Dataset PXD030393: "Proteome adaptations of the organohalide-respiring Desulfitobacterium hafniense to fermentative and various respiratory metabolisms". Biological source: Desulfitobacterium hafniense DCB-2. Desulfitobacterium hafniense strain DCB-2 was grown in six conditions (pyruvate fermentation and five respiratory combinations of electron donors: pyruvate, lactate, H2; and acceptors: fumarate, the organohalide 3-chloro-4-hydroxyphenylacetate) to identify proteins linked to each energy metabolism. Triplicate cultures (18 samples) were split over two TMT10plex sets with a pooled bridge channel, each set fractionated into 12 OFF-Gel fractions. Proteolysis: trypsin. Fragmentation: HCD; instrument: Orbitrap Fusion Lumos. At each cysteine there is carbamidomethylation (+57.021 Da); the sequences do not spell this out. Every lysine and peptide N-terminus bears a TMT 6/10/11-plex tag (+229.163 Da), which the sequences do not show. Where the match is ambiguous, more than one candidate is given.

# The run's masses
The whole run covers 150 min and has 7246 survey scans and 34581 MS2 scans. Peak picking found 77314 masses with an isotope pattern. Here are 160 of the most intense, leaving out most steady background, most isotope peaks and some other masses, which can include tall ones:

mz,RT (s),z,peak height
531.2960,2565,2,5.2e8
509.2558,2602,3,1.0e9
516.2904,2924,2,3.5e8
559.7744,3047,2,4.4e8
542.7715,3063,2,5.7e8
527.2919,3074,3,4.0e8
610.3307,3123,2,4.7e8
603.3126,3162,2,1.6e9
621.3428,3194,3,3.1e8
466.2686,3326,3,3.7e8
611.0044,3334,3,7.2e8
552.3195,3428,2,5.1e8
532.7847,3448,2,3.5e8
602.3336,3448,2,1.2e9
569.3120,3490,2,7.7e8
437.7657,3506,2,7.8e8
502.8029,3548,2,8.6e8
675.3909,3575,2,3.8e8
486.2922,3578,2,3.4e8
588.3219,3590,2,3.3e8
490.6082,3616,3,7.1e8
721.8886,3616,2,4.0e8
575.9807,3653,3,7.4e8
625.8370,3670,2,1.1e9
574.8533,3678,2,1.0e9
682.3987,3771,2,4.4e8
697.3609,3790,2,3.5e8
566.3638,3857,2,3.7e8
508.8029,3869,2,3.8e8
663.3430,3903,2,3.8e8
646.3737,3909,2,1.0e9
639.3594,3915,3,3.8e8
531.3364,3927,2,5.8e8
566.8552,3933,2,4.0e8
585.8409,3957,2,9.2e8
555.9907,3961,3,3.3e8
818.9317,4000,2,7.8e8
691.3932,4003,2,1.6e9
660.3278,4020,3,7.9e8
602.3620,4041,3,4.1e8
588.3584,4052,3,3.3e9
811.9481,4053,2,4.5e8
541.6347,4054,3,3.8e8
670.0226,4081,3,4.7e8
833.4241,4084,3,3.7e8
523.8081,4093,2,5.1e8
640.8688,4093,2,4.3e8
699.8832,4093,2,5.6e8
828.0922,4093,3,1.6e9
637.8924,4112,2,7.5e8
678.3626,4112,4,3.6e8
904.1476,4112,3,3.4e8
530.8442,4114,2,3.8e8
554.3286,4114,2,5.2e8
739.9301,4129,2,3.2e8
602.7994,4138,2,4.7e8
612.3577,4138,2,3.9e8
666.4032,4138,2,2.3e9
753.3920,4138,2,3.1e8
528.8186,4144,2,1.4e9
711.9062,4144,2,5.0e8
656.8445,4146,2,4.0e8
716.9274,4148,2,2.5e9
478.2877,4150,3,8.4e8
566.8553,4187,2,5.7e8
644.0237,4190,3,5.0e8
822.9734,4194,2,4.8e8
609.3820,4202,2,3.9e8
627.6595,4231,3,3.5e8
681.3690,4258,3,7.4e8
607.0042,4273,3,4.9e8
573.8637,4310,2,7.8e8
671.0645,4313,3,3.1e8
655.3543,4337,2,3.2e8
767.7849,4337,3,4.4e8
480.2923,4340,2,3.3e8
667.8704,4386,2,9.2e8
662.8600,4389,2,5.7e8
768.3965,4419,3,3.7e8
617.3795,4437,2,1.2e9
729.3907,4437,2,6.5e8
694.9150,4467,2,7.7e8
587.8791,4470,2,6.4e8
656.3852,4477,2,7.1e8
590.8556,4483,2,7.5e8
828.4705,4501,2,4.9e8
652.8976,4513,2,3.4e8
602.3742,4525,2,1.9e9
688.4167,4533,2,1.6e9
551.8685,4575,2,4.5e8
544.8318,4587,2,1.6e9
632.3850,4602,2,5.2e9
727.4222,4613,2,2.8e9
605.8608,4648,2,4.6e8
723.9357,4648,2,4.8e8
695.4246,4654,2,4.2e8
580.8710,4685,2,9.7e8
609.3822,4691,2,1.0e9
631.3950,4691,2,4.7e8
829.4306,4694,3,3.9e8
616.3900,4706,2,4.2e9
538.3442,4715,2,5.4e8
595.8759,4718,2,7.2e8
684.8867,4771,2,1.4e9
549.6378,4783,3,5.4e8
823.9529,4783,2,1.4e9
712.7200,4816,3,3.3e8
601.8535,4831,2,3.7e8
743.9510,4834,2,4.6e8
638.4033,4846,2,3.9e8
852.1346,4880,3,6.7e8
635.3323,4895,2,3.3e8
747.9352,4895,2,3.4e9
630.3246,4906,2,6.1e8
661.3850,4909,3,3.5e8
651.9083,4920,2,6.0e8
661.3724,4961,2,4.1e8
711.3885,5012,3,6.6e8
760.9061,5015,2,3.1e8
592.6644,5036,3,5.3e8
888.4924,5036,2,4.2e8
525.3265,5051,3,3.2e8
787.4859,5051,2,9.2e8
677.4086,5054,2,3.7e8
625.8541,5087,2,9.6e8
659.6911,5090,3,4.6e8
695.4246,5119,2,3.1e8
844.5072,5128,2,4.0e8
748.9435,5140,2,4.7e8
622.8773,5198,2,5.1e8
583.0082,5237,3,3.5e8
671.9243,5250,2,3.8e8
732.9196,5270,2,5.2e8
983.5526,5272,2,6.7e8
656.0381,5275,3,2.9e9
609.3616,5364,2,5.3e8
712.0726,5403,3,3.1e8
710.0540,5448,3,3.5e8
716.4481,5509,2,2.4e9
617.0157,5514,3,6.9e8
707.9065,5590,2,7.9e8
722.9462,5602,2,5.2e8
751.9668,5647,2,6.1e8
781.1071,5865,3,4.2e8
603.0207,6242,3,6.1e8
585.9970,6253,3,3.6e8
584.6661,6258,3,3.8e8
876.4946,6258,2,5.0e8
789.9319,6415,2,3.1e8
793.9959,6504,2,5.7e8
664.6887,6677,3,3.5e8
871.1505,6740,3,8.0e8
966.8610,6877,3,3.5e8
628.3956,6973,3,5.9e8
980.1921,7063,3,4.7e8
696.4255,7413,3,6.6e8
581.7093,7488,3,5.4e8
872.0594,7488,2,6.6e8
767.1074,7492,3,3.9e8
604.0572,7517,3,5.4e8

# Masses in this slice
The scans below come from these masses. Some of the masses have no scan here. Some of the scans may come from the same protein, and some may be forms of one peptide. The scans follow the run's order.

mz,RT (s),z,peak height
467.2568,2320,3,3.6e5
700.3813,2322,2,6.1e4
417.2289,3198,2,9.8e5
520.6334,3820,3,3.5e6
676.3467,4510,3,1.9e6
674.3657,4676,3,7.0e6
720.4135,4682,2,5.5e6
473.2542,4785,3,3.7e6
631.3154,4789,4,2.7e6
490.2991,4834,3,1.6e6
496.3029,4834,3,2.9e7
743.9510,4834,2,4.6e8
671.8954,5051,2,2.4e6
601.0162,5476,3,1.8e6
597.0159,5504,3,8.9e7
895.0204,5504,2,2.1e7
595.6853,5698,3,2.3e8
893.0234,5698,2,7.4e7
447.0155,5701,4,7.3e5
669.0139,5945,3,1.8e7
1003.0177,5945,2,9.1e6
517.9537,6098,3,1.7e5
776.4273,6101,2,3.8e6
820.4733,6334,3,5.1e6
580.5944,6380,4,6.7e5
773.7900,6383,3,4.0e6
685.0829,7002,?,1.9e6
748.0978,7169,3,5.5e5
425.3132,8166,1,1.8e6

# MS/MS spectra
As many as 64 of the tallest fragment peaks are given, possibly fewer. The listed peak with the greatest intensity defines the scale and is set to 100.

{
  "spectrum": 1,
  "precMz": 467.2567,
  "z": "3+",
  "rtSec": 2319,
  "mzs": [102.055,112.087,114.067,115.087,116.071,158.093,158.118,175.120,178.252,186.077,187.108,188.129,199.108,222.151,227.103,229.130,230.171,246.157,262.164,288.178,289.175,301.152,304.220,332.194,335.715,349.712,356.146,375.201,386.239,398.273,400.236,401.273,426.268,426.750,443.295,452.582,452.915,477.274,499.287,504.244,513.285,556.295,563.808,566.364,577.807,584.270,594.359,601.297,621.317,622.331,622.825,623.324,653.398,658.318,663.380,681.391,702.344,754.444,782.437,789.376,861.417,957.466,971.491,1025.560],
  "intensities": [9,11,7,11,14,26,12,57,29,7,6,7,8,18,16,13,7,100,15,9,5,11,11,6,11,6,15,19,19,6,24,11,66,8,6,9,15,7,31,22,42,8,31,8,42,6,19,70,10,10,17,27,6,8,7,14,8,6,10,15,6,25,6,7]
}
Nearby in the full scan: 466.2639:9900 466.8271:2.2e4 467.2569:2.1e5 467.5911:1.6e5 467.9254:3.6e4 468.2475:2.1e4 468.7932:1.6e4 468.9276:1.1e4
Peptide candidates:
#1 GRPASTPEEAR (0.99)
Source protein: Succinate--CoA ligase (ADP-forming) (Dhaf_3089, B8G051)
Matched peaks: E immonium (102.055), R-NH3 immonium (112.087), y1-NH3 (158.093), y1 (175.120), int TP (199.108), b2++ (222.151), int PE (227.103), y2-NH3 (229.130), whole tag (230.171), y2 (246.157), b3-NH3++ (262.164), y5++ (301.152), b5++ (349.712), int PEE (356.146), y3 (375.201), b6++ (400.236), b2-NH3 (426.268), b2 (443.295), y4 (504.244), b8++ (513.285), b9++ (577.807), y5-NH3 (584.270), b4-NH3 (594.359), y5 (601.297), b5-NH3 (681.391), y6 (702.344), b6-NH3 (782.437), y7 (789.376), y9 (957.466), b8 (1025.560)

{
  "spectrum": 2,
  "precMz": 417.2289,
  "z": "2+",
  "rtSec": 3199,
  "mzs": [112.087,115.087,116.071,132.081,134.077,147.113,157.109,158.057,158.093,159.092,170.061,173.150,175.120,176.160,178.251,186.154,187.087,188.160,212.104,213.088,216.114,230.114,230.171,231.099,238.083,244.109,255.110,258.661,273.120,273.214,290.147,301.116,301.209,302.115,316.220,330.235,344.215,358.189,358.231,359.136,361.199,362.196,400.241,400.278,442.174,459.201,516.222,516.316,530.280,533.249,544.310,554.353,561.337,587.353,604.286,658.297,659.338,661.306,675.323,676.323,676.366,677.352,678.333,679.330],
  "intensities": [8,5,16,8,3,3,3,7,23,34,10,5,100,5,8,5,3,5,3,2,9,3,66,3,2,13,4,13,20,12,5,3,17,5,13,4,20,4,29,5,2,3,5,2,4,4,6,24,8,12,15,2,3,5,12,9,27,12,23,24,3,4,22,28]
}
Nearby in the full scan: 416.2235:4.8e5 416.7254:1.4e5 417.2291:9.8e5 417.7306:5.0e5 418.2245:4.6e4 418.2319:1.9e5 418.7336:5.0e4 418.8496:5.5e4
Peptide candidates: unknown

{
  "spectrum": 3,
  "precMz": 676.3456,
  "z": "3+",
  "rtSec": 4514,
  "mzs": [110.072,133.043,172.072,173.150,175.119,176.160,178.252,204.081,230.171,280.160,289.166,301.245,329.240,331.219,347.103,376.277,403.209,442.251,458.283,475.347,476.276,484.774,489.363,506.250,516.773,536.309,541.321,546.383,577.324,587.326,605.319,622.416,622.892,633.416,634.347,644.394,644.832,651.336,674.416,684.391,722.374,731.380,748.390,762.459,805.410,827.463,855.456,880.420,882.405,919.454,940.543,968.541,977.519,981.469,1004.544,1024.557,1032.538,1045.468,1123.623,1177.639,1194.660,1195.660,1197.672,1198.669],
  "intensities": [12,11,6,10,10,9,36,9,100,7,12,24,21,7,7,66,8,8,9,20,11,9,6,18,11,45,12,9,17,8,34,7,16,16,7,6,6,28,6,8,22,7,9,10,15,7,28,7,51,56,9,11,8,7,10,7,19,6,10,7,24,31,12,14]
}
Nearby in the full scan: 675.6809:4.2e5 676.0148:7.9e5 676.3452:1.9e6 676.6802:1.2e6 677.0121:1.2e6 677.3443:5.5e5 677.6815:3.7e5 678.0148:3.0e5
Peptide candidates:
#1 VM(+15.99)TGNGNLICADCK (0.99)
Source protein: Succinate--CoA ligase (ADP-forming) (Dhaf_3089, B8G051)
Matched peaks: C(cam) immonium (133.043), whole tag (230.171), a1 (301.245), b1 (329.240), int CAD (347.103), y1 (376.277), b2 (476.276), y2 (536.309), b3 (577.324), b4 (634.347), y3 (651.336), b5-CH4SO (684.391), y4 (722.374), b5 (748.390), b6 (805.410), b7-CH4SO (855.456), y5 (882.405), b7 (919.454), b8-CH4SO (968.541), a8 (1004.544), b8 (1032.538)

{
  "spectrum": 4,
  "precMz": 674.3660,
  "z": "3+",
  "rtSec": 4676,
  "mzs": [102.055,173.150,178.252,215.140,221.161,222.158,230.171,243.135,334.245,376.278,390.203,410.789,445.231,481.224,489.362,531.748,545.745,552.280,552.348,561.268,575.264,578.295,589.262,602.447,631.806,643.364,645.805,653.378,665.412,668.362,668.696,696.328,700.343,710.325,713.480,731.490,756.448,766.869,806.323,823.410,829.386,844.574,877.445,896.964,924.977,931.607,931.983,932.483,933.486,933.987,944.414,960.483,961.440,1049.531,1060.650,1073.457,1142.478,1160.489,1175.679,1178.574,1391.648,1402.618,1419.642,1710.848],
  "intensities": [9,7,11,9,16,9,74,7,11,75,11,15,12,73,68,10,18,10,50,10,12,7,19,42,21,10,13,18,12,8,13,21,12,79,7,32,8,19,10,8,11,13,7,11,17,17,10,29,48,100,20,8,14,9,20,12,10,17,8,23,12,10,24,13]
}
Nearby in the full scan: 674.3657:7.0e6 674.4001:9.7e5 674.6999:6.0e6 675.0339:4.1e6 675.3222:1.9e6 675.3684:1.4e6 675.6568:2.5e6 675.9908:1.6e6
Peptide candidates:
#1 CGNREDESLEILK (0.99)
Source protein: Succinate--CoA ligase (ADP-forming) (Dhaf_3089, B8G051)
Matched peaks: E immonium (102.055), int LE-CO (215.140), whole tag (230.171), int LE (243.135), y1 (376.278), b1 (390.203), b6++ (481.224), y2 (489.362), b7++ (545.745), b3 (561.268), b8++ (589.262), y3 (602.447), b9++ (645.805), parent-H2O+++ (668.362), parent-NH3+++ (668.696), b4-NH3 (700.343), b10++ (710.325), y4-H2O (713.480), y4 (731.490), b11++ (766.869), b12++ (823.410), b5-NH3 (829.386), y5 (844.574), y6 (931.607), b6-NH3 (944.414), b6 (961.440), y7 (1060.650), b7-NH3 (1073.457), b8-NH3 (1160.489), y8 (1175.679), a10 (1391.648), b10-NH3 (1402.618), b10 (1419.642)

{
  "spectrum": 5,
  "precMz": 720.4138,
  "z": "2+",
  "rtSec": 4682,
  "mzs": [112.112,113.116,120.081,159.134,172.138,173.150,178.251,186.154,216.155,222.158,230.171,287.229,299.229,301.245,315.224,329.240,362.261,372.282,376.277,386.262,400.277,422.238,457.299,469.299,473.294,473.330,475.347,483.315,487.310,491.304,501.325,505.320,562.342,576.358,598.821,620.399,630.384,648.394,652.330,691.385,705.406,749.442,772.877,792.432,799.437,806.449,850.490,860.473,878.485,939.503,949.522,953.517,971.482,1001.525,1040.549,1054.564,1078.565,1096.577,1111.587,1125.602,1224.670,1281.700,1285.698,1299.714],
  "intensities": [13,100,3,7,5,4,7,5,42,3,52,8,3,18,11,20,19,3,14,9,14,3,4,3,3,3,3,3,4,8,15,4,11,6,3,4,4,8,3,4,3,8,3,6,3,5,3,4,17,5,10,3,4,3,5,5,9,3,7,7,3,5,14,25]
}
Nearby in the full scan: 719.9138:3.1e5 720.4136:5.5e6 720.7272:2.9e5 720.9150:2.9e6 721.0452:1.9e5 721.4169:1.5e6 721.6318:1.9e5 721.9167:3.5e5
Peptide candidates:
#1 VQEYSVEK (0.45)
#2 something else (0.55)
Source protein: Molybdopterin oxidoreductase (Dhaf_2511, B8FUC5), if the peptide is right
Matched peaks: whole tag (230.171), a1 (301.245), b1 (329.240), y1 (376.277), b2 (457.299), y2-H2O (487.310), y2 (505.320), y7 (1111.587)

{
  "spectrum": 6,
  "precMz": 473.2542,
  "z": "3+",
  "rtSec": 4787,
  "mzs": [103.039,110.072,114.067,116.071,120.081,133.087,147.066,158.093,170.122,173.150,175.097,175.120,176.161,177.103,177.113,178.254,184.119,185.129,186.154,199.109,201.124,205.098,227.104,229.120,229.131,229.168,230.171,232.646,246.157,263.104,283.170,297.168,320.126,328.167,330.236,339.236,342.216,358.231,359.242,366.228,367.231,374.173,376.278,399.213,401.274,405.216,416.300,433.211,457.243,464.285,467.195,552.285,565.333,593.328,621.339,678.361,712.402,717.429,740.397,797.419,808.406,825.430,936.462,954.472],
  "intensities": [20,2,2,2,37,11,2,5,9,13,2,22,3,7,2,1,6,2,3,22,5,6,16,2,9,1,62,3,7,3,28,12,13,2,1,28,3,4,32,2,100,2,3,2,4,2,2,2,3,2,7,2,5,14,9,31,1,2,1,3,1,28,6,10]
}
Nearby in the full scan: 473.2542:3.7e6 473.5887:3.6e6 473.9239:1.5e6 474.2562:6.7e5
Peptide candidates:
#1 HPEFGFDIAR (0.99)
Source protein: Succinate--CoA ligase (ADP-forming) (Dhaf_3089, B8G051)
Matched peaks: H immonium (110.072), F immonium (120.081), y1-NH3 (158.093), y1 (175.120), int FG-CO (177.103), b1++ (184.119), int IA (185.129), int PE-CO (199.109), int DI-CO (201.124), int FG (205.098), int PE (227.104), int DI (229.120), y2-NH3 (229.131), whole tag (230.171), b2++ (232.646), y2 (246.157), int FD (263.104), b3++ (297.168), int GFD (320.126), a1 (339.236), y3-NH3 (342.216), y3 (359.242), b1 (367.231), int PEF (374.173), b5++ (399.213), int GFDI (433.211), y4-NH3 (457.243), b2 (464.285), int FGFD (467.195), a3 (565.333), b3 (593.328), y5 (621.339), y6 (678.361), a4 (712.402), b4 (740.397), b5 (797.419), y7-NH3 (808.406), y7 (825.430), y8-H2O (936.462), y8 (954.472)

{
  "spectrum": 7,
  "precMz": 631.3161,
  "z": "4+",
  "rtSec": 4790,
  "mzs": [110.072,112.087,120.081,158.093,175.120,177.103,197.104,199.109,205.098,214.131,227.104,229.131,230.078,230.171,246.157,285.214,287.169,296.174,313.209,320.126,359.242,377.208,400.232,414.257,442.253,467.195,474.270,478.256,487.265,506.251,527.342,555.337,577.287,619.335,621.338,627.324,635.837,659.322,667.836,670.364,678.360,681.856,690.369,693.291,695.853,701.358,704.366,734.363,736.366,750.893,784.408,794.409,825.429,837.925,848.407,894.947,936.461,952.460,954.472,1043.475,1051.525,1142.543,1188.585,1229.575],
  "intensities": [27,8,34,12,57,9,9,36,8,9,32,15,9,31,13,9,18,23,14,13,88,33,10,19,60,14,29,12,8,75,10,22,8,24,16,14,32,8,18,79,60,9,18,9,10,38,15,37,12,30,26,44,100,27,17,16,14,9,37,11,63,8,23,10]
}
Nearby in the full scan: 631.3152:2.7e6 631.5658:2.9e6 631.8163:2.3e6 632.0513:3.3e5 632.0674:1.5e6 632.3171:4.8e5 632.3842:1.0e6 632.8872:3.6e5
Against scan 6, this peptide measures about 1104.49 Da heavier. Shared peaks include scan 6's y1, y2, y3, y5, y6, y7 and y8. Shifted by that mass, divided by the ion's charge: that scan's b1++ to 736.366 (b11++ here).
Peptide candidates:
#1 M(+15.99)EIDNSSVGRHPEFGFDIAR (0.99)
Source protein: Succinate--CoA ligase (ADP-forming) (Dhaf_3089, B8G051)
Matched peaks: H immonium (110.072), R-NH3 immonium (112.087), F immonium (120.081), y1-NH3 (158.093), y1 (175.120), int FG-CO (177.103), int PE-CO (199.109), int FG (205.098), int GR (214.131), int PE (227.104), y2-NH3 (229.131), int DN (230.078), whole tag (230.171), y2 (246.157), int GFD (320.126), y3 (359.242), b1 (377.208), int SVGR (400.232), b2-CH4SO (442.253), int FGFD (467.195), y4 (474.270), a2 (478.256), b2 (506.251), b3-CH4SO (555.337), b3 (619.335), y5 (621.338), b10-NH3++ (659.322), b10++ (667.836), b4-CH4SO (670.364), y6 (678.360), int PEFGFD (693.291), y12++ (701.358), b4 (734.363), b11++ (736.366), y13++ (750.893), b5-CH4SO (784.408), y14++ (794.409), y7 (825.429), y15++ (837.925), b5 (848.407), y16++ (894.947), y8-H2O (936.461), y17++ (952.460), y8 (954.472), y9 (1051.525), y10 (1188.585)

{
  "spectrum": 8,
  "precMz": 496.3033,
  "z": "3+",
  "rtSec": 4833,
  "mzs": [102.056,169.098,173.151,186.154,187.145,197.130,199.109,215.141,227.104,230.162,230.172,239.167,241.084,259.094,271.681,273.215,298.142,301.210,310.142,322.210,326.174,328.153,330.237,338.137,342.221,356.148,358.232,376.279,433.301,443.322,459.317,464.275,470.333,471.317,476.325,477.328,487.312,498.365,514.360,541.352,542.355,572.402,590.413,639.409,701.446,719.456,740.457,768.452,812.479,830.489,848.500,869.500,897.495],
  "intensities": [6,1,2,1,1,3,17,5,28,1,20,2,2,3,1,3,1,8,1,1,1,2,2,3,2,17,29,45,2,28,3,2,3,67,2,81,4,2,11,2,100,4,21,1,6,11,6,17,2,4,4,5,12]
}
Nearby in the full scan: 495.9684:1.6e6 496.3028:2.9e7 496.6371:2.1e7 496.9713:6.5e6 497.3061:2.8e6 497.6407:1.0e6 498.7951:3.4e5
Peptide candidates:
#1 AGIAPEELTK (0.99)
Source protein: Succinate--CoA ligase (ADP-forming) (Dhaf_3089, B8G051)
Matched peaks: E immonium (102.056), int AP (169.098), int LT-CO (187.145), int LT-H2O (197.130), int PE-CO (199.109), int LT (215.141), int PE (227.104), y2-H2O++ (230.162), whole tag (230.172), y2++ (239.167), int EE-H2O (241.084), int EE (259.094), a1 (273.215), int APE (298.142), b1 (301.210), a2 (330.237), int PEE-H2O (338.137), int PEE (356.148), b2 (358.232), y1 (376.279), a3 (443.322), y2-H2O (459.317), y6-H2O++ (464.275), b3 (471.317), y2 (477.328), a4 (514.360), b4 (542.355), y3-H2O (572.402), y3 (590.413), b5 (639.409), y4-H2O (701.446), y4 (719.456), a6 (740.457), b6 (768.452), y5-H2O (830.489), y5 (848.500), a7 (869.500), b7 (897.495)

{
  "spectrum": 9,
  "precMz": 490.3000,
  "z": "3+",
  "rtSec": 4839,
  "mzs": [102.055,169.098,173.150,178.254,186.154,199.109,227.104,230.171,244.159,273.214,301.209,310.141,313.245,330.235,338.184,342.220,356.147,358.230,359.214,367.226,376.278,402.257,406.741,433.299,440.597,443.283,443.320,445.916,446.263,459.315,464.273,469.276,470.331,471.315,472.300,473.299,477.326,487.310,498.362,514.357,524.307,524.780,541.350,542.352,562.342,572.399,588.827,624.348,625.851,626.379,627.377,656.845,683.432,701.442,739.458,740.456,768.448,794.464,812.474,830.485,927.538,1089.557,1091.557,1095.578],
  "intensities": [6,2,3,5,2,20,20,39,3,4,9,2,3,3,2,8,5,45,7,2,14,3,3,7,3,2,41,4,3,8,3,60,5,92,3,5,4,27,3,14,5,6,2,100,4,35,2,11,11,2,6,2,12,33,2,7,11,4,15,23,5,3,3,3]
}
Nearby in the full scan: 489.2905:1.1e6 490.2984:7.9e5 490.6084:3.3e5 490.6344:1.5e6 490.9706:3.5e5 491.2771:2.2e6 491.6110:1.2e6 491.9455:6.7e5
Against scan 8, this peptide measures about 18.01 Da lighter. Recurring here: scan 8's b1, b2, b3, b4, b6 and y1. Shifted by that mass: scan 8's y2 to 459.315, y3 to 572.399, y4 to 701.442, y5 to 830.485.
Peptide candidates:
#1 AGIAPEELT(-18.01)K (0.85)
#2 something else (0.15)
Source protein: Succinate--CoA ligase (ADP-forming) (Dhaf_3089, B8G051)
Matched peaks: E immonium (102.055), int AP (169.098), int PE-CO (199.109), int PE (227.104), whole tag (230.171), a1 (273.214), b1 (301.209), a2 (330.235), y4-H2O++ (342.220), int PEE (356.147), b2 (358.230), y1 (376.278), y5-H2O++ (406.741), a3 (443.320), y2 (459.315), y6++ (464.273), b3 (471.315), a4 (514.357), b4 (542.352), y3 (572.399), y4-H2O (683.432), y4 (701.442), a6 (740.456), b6 (768.448), y5-H2O (812.474), y5 (830.485), y6 (927.538)

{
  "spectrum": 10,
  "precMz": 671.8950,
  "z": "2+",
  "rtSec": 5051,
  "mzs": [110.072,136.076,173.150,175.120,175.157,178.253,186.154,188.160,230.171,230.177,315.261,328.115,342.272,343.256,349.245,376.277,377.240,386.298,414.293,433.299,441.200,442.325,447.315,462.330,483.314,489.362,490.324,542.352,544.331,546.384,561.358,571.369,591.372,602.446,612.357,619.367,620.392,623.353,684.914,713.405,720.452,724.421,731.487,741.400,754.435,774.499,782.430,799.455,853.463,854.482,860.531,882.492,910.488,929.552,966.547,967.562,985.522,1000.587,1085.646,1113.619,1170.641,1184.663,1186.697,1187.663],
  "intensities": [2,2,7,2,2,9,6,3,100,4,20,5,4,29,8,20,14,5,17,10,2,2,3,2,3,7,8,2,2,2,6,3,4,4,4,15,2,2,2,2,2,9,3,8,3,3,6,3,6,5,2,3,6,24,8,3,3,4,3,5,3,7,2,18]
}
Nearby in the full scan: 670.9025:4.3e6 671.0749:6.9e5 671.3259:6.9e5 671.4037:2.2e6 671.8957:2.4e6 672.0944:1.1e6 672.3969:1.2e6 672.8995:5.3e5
Peptide candidates:
#1 FLEYQGK (0.99)
Source protein: Succinate--CoA ligase (ADP-forming) (Dhaf_3089, B8G051)
Matched peaks: Y immonium (136.076), whole tag (230.171), a1 (349.245), y1 (376.277), b1 (377.240), y2 (433.299), a2 (462.330), b2 (490.324), y3-NH3 (544.331), y3 (561.358), a3 (591.372), b3 (619.367), y4 (724.421), a4 (754.435), b4 (782.430), y5 (853.463), a5 (882.492), b5 (910.488), y6 (966.547)

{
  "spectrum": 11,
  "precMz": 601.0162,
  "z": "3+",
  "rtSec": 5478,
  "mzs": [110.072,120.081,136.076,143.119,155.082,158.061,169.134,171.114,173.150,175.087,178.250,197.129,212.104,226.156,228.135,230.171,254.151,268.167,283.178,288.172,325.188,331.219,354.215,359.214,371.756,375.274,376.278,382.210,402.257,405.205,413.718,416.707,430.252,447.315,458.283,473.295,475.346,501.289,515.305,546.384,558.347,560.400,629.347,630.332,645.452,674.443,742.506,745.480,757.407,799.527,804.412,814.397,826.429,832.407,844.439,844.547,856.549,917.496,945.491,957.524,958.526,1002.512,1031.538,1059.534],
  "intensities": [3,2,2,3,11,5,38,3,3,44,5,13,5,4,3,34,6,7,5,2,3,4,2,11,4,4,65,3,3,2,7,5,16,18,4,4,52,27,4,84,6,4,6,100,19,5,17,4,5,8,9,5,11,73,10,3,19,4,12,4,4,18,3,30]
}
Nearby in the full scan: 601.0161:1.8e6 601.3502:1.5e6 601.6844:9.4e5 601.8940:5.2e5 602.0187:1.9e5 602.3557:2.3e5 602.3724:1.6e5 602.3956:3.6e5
Peptide candidates:
#1 EAAEW(+15.99)IGGPVAVK (0.90)
Source protein: Succinate--CoA ligase (ADP-forming) (Dhaf_3089, B8G051)
Matched peaks: int IG-CO (143.119), int GP (155.082), int PV-CO (169.134), int IG (171.114), int PV (197.129), int GGP (212.104), int IGG (228.135), whole tag (230.171), int GPV (254.151), int PVA (268.167), int IGGP (325.188), a1 (331.219), b1 (359.214), y5++ (371.756), y1 (376.278), a2 (402.257), b2 (430.252), a3 (473.295), y2 (475.346), b3 (501.289), y3 (546.384), b4 (630.332), y4 (645.452), y5 (742.506), y6 (799.527), a5 (804.412), b5-H2O (814.397), b5 (832.407), y7 (856.549), a6 (917.496), b6 (945.491), b7 (1002.512), a8 (1031.538), b8 (1059.534)

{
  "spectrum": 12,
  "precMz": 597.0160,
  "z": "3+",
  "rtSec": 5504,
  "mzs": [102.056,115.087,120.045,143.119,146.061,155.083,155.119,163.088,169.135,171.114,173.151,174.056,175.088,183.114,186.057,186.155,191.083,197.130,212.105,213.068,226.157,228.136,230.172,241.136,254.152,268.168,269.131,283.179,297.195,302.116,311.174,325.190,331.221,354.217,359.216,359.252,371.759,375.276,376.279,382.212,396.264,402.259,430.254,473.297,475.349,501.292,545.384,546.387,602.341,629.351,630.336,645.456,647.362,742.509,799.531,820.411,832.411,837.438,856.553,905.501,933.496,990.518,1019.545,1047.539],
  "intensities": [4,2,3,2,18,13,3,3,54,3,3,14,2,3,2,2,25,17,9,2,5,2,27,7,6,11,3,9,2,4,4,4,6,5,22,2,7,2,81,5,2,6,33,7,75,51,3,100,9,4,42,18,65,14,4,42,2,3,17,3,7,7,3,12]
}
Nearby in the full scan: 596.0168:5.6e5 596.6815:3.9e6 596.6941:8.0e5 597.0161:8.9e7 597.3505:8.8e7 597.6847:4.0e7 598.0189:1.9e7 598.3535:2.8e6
Relative to scan 11, the neutral mass is about 12.00 Da lighter. The peaks in common include that scan's y1, y2, y3, y4, y5, y5++, y6 and y7. Shifted by that mass: that scan's b5 to 820.411, b6 to 933.496, b7 to 990.518, b8 to 1047.539.
Peptide candidates:
#1 EAAEW(+3.99)IGGPVAVK (0.90)
Source protein: Succinate--CoA ligase (ADP-forming) (Dhaf_3089, B8G051)
Matched peaks: E immonium (102.056), int IG-CO (143.119), int GP (155.083), int PV-CO (169.135), int IG (171.114), int PV (197.130), int GGP (212.105), int IGG (228.136), whole tag (230.172), int GPV (254.152), int PVA (268.168), int GGPV (311.174), int IGGP (325.190), a1 (331.221), b1 (359.216), y1-NH3 (359.252), y5++ (371.759), y1 (376.279), a2 (402.259), b2 (430.254), a3 (473.297), y2 (475.349), b3 (501.292), y3 (546.387), a4 (602.341), b4 (630.336), y4 (645.456), y5 (742.509), y6 (799.531), b5 (820.411), y7 (856.553), a6 (905.501), b6 (933.496), b7 (990.518), a8 (1019.545), b8 (1047.539)

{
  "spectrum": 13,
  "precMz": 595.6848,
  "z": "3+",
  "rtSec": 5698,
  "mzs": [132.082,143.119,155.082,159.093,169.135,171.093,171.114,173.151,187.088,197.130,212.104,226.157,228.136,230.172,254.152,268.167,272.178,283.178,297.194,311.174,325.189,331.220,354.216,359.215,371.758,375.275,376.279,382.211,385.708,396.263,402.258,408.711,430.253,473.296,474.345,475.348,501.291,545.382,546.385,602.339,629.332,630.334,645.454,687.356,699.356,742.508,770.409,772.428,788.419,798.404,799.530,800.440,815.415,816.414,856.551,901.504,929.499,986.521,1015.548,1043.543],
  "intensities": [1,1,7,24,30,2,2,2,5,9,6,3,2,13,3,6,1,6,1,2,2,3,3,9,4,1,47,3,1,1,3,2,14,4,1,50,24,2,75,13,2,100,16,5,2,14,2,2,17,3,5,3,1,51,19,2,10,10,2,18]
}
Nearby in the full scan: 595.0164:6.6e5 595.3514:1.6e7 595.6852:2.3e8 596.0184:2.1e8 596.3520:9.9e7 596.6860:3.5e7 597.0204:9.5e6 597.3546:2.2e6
Compared with scan 12, the neutral mass is about 3.99 Da lighter. The peaks in common include that scan's y1, y2, y3, y4, y5, y5++, y6 and y7. Shifted by that mass: that scan's b5 to 816.414, b6 to 929.499, b7 to 986.521, b8 to 1043.543.
Peptide candidates:
#1 EAAEWIGGPVAVK (0.99)
Source protein: Succinate--CoA ligase (ADP-forming) (Dhaf_3089, B8G051)
Matched peaks: int IG-CO (143.119), int GP (155.082), W immonium (159.093), int PV-CO (169.135), int IG (171.114), int PV (197.130), int GGP (212.104), int IGG (228.136), whole tag (230.172), int GPV (254.152), int PVA (268.167), int GGPV (311.174), int IGGP (325.189), a1 (331.220), b1 (359.215), y5++ (371.758), y1 (376.279), a2 (402.258), b2 (430.253), a3 (473.296), y2 (475.348), b3 (501.291), y3 (546.385), a4 (602.339), b4 (630.334), y4 (645.454), y5 (742.508), a5 (788.419), b5-H2O (798.404), y6 (799.530), b5 (816.414), y7 (856.551), a6 (901.504), b6 (929.499), b7 (986.521), a8 (1015.548), b8 (1043.543)

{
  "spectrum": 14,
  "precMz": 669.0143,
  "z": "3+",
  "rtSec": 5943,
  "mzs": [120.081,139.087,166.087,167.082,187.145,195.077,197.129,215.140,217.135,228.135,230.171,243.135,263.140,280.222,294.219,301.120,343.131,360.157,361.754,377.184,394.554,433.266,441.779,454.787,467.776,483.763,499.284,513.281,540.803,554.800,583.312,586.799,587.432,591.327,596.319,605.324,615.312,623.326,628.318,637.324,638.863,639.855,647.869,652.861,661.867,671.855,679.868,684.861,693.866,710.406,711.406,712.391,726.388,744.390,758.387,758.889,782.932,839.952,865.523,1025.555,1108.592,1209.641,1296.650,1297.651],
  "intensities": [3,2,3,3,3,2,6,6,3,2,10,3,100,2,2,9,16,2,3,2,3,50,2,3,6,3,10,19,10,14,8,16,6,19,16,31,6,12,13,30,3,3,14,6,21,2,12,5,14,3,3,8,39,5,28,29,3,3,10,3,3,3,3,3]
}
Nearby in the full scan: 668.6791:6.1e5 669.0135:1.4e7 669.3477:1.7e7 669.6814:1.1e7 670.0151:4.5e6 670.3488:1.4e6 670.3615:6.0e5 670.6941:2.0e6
Peptide candidates:
#1 KYDCM(+15.99)TLEINPF (0.99)
Source protein: Succinate--CoA ligase (ADP-forming) (Dhaf_3089, B8G051)
Matched peaks: F immonium (120.081), y1 (166.087), int TL-CO (187.145), int TL-H2O (197.129), int TL (215.140), int IN (228.135), whole tag (230.171), int LE (243.135), y2 (263.140), b1++ (294.219), y3-NH3 (360.157), y3 (377.184), b3++ (433.266), b4++ (513.281), b5++ (586.799), b1 (587.432), b6-H2O++ (628.318), b6++ (637.324), b7-H2O++ (684.861), b7++ (693.866), b8++ (758.387), b8++ M+1 (758.889), b3 (865.523), b4 (1025.555), b5-CH4SO (1108.592), b6-CH4SO (1209.641)

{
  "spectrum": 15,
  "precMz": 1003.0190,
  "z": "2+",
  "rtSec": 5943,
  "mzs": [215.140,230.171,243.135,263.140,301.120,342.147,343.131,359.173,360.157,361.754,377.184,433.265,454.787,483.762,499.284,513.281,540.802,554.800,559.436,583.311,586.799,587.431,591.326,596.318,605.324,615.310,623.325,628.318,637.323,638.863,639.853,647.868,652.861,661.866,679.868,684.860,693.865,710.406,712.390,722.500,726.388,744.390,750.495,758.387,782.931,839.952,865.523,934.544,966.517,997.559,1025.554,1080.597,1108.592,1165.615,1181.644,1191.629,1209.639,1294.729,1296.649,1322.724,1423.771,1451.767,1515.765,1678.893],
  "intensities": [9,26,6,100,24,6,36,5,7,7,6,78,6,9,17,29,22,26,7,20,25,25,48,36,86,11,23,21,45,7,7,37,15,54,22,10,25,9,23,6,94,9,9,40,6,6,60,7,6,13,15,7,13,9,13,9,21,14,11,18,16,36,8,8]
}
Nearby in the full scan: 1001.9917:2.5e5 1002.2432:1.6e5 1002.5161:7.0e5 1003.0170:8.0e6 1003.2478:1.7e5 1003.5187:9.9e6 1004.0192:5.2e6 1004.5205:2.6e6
Same neutral mass as scan 14, in a different charge state and at about the same time. Recurring here: that scan's b1, b3, b4, b6++, b7++, b8++, y2 and y3.
Peptide candidates:
#1 KYDCM(+15.99)TLEINPF (0.99)
Source protein: Succinate--CoA ligase (ADP-forming) (Dhaf_3089, B8G051)
Matched peaks: whole tag (230.171), y2 (263.140), y3-H2O (359.173), y3-NH3 (360.157), y3 (377.184), a1 (559.436), b1 (587.431), b6-H2O++ (628.318), b6++ (637.323), b7-H2O++ (684.860), b7++ (693.865), a2 (722.500), b2 (750.495), b8++ (758.387), b3 (865.523), a4 (997.559), b4 (1025.554), b5-CH4SO (1108.592), b6-CH4SO (1209.639), b7-CH4SO (1322.724), b8-CH4SO (1451.767), b8 (1515.765), b10-CH4SO (1678.893)

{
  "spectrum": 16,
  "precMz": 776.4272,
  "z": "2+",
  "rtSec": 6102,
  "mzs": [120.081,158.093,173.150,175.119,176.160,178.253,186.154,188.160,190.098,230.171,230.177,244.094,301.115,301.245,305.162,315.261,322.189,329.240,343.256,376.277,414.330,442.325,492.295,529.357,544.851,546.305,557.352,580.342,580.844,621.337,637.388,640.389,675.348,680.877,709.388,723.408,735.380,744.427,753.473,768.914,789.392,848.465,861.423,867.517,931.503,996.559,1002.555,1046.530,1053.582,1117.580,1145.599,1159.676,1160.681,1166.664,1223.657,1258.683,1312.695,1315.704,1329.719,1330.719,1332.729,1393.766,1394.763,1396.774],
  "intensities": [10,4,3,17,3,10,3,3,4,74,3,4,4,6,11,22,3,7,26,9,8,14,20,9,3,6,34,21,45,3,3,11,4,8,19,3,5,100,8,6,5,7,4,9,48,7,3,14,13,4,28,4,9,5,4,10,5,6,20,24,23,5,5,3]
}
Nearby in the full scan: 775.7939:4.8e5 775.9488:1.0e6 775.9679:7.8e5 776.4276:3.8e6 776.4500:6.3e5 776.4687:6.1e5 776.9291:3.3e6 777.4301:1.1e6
Peptide candidates:
#1 IVDM(+15.99)LNEGLFR (0.99)
Source protein: Citrate lyase alpha chain (Dhaf_4206, B8FTX1)
Matched peaks: F immonium (120.081), y1-NH3 (158.093), y1 (175.119), whole tag (230.171), int NEG (301.115), y2-NH3 (305.162), a1 (315.261), y2 (322.189), b1 (343.256), a2 (414.330), b2 (442.325), y4 (492.295), a3 (529.357), b3 (557.352), y5 (621.337), b4-CH4SO (640.389), y6 (735.380), parent-CH4SO++ (744.427), b5-CH4SO (753.473), y7 (848.465), b6-CH4SO (867.517), y8-CH4SO (931.503), b7-CH4SO (996.559), y9-CH4SO (1046.530), b8-CH4SO (1053.582), b8 (1117.580), y10-CH4SO (1145.599), b9-CH4SO (1166.664)

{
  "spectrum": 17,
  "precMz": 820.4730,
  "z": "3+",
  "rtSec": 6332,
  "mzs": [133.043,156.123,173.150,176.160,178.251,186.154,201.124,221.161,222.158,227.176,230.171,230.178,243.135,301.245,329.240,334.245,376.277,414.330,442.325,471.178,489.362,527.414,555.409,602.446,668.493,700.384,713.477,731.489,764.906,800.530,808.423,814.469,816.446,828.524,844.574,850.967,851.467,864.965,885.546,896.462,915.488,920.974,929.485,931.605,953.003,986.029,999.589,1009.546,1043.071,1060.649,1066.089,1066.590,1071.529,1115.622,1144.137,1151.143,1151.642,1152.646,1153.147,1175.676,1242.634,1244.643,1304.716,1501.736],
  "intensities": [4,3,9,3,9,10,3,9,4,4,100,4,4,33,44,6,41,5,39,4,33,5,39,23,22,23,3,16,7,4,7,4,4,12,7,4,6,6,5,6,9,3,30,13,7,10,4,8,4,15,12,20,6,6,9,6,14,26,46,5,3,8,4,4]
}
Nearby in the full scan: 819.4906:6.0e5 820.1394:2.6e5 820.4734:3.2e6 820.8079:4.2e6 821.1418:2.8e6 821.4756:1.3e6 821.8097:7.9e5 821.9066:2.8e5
Against scan 4, the neutral mass is about 438.32 Da heavier. Shared peaks include that scan's y1, y2, y3, y4, y5, y6, y7 and y8. Moved by the same mass, divided by the ion's charge: that scan's b1 to 828.524 (b5 here), b3 to 999.589 (b7 here), b6++ to 700.384 (b10++ here), b7++ to 764.906 (b11++ here), b8++ to 808.423 (b12++ here).
Peptide candidates:
#1 VLLLCGNREDESLEILK (0.99)
Source protein: Succinate--CoA ligase (ADP-forming) (Dhaf_3089, B8G051)
Matched peaks: C(cam) immonium (133.043), int SL (201.124), int LL (227.176), whole tag (230.171), int LE (243.135), a1 (301.245), b1 (329.240), y1 (376.277), a2 (414.330), b2 (442.325), y2 (489.362), a3 (527.414), b3 (555.409), y3 (602.446), b4 (668.493), b10++ (700.384), y4-H2O (713.477), y4 (731.489), b11++ (764.906), a5 (800.530), b12++ (808.423), parent-H2O+++ (814.469), y12++ (816.446), b5 (828.524), y5 (844.574), b13++ (864.965), b6 (885.546), y13++ (896.462), b14-NH3++ (920.974), b14++ (929.485), y6 (931.605), y14++ (953.003), b15++ (986.029), b7 (999.589), y15++ (1009.546), y7 (1060.649), y16++ (1066.089), y16++ M+1 (1066.590), y8 (1175.676), y9 (1304.716)

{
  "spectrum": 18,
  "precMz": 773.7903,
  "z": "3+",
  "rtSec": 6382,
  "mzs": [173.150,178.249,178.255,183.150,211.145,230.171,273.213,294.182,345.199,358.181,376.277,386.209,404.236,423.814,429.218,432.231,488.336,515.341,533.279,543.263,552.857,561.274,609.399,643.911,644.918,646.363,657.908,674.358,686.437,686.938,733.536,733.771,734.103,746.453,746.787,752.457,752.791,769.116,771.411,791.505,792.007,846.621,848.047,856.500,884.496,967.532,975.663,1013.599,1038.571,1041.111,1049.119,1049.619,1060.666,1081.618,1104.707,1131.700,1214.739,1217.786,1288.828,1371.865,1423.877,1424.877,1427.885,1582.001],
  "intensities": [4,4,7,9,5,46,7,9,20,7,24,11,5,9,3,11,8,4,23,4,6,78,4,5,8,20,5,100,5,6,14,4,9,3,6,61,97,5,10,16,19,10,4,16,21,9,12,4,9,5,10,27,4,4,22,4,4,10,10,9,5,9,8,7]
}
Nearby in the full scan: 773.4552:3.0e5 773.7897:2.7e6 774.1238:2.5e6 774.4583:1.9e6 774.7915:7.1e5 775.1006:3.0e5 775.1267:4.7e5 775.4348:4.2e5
Peptide candidates:
#1 DSELPIM(+15.99)AIEELKK (0.99)
Source protein: Citrate lyase alpha chain (Dhaf_4206, B8FTX1)
Matched peaks: int LP-CO (183.150), int LP (211.145), whole tag (230.171), b1 (345.199), int PIM(+15.99) (358.181), y1 (376.277), a2 (404.236), y3++ (423.814), int PIM(+15.99)A (429.218), b2 (432.231), y4++ (488.336), a3 (533.279), b3-H2O (543.263), y5++ (552.857), b3 (561.274), y6++ (609.399), y7++ (644.918), a4 (646.363), b4 (674.358), y2 (733.536), parent-CH4SO+++ (752.457), parent-CH4SO+++ M+1 (752.791), b5 (771.411), y3 (846.621), a6 (856.500), b6 (884.496), b7-CH4SO (967.532), y4 (975.663), b8-CH4SO (1038.571), y5 (1104.707), y6 (1217.786), y7 (1288.828), y8-CH4SO (1371.865), y10-CH4SO (1582.001)

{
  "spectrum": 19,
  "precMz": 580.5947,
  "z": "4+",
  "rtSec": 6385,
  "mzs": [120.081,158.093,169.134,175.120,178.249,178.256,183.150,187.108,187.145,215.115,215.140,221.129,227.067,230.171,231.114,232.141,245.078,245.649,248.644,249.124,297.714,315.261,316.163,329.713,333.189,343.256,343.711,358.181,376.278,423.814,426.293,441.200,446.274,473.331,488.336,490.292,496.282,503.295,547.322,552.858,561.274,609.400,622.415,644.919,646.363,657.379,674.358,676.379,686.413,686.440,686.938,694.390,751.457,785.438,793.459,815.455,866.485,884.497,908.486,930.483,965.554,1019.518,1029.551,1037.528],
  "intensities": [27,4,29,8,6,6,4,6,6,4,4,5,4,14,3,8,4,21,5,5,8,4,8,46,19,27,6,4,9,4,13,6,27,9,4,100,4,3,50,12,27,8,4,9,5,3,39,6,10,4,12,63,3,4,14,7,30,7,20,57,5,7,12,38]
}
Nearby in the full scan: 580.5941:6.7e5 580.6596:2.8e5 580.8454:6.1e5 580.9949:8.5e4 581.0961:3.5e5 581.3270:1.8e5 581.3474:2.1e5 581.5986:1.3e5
The same neutral mass as scan 18, at another charge and at about the same time. The peaks in common include scan 18's b4, b6, y1, y3++, y4++, y5++, y6++ and y7++.
Peptide candidates:
#1 DSELPIM(+15.99)AIEELKK (0.99)
Source protein: Citrate lyase alpha chain (Dhaf_4206, B8FTX1)
Matched peaks: whole tag (230.171), y1 (376.278), y3++ (423.814), y4++ (488.336), y5++ (552.858), b3 (561.274), y6++ (609.400), y7++ (644.919), a4 (646.363), b4 (674.358), b6-H2O (866.485), b6 (884.497)

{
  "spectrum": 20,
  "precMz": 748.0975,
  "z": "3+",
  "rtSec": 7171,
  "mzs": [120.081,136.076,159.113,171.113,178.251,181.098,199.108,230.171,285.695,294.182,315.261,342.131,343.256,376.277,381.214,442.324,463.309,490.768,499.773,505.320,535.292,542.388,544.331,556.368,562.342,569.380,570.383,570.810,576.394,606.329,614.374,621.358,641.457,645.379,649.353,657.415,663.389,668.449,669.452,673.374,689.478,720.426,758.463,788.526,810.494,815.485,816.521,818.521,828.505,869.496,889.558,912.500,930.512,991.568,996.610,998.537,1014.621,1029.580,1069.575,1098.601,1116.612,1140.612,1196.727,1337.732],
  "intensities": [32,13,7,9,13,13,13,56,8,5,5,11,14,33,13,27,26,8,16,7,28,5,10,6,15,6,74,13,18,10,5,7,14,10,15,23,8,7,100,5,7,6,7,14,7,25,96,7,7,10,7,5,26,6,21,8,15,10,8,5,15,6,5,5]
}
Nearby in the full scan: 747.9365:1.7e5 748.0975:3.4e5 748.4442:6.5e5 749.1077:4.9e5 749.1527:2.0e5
Peptide candidates:
#1 LVNTPDEAAAAAAEILSK (0.99)
Source protein: Succinate--CoA ligase (ADP-forming) (Dhaf_3089, B8G051)
Matched peaks: whole tag (230.171), a1 (315.261), int PDE (342.131), b1 (343.256), y1 (376.277), b2 (442.324), y2 (463.309), b3 (556.368), y3 (576.394), b4 (657.415), y4 (689.478), y5 (818.521), b6 (869.496), y6 (889.558), b7 (998.537), b8 (1069.575), b9 (1140.612)

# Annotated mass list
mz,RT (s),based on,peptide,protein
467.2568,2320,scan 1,GRPASTPEEAR,Succinate--CoA ligase (ADP-forming) (B8G051)
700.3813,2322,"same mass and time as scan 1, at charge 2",GRPASTPEEAR,Succinate--CoA ligase (ADP-forming) (B8G051)
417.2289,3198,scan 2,unlabelled,-
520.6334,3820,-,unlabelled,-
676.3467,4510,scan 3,VM(+15.99)TGNGNLICADCK,Succinate--CoA ligase (ADP-forming) (B8G051)
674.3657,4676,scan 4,CGNREDESLEILK,Succinate--CoA ligase (ADP-forming) (B8G051)
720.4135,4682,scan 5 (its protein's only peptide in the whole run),VQEYSVEK (only a guess),"Molybdopterin oxidoreductase (B8FUC5), if the peptide is right (rests on one peptide)"
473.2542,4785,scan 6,HPEFGFDIAR,Succinate--CoA ligase (ADP-forming) (B8G051)
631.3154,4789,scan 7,M(+15.99)EIDNSSVGRHPEFGFDIAR,Succinate--CoA ligase (ADP-forming) (B8G051)
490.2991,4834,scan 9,AGIAPEELT(-18.01)K,Succinate--CoA ligase (ADP-forming) (B8G051)
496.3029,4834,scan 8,AGIAPEELTK,Succinate--CoA ligase (ADP-forming) (B8G051)
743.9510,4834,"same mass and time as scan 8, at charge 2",AGIAPEELTK,Succinate--CoA ligase (ADP-forming) (B8G051)
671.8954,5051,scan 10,FLEYQGK,Succinate--CoA ligase (ADP-forming) (B8G051)
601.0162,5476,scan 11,EAAEW(+15.99)IGGPVAVK,Succinate--CoA ligase (ADP-forming) (B8G051)
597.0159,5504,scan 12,EAAEW(+3.99)IGGPVAVK,Succinate--CoA ligase (ADP-forming) (B8G051)
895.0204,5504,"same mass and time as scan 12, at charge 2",EAAEW(+3.99)IGGPVAVK,Succinate--CoA ligase (ADP-forming) (B8G051)
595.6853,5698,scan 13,EAAEWIGGPVAVK,Succinate--CoA ligase (ADP-forming) (B8G051)
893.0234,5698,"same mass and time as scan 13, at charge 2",EAAEWIGGPVAVK,Succinate--CoA ligase (ADP-forming) (B8G051)
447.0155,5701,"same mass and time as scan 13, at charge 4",EAAEWIGGPVAVK,Succinate--CoA ligase (ADP-forming) (B8G051)
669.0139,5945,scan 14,KYDCM(+15.99)TLEINPF,Succinate--CoA ligase (ADP-forming) (B8G051)
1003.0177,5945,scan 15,KYDCM(+15.99)TLEINPF,Succinate--CoA ligase (ADP-forming) (B8G051)
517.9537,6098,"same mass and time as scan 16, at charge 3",IVDM(+15.99)LNEGLFR,Citrate lyase alpha chain (B8FTX1)
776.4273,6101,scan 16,IVDM(+15.99)LNEGLFR,Citrate lyase alpha chain (B8FTX1)
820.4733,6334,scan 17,VLLLCGNREDESLEILK,Succinate--CoA ligase (ADP-forming) (B8G051)
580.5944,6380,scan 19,DSELPIM(+15.99)AIEELKK,Citrate lyase alpha chain (B8FTX1)
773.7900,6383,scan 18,DSELPIM(+15.99)AIEELKK,Citrate lyase alpha chain (B8FTX1)
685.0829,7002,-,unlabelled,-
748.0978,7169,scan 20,LVNTPDEAAAAAAEILSK,Succinate--CoA ligase (ADP-forming) (B8G051)
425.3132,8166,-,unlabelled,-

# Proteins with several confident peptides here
- Scans 1, 3, 4, 6, 7, 8, 9, 10, 11, 12, 13, 14, 15, 17 and 20: 11 peptides of Succinate--CoA ligase (ADP-forming) (Dhaf_3089, B8G051). These scans cover residues 4-10, 23-46, 62-79, 159-168, 182-227 and 359-375 of its 425 residues.
- Scans 16, 18 and 19: 2 peptides of Citrate lyase alpha chain (Dhaf_4206, B8FTX1). These scans cover residues 319-329 and 467-480 of its 518 residues.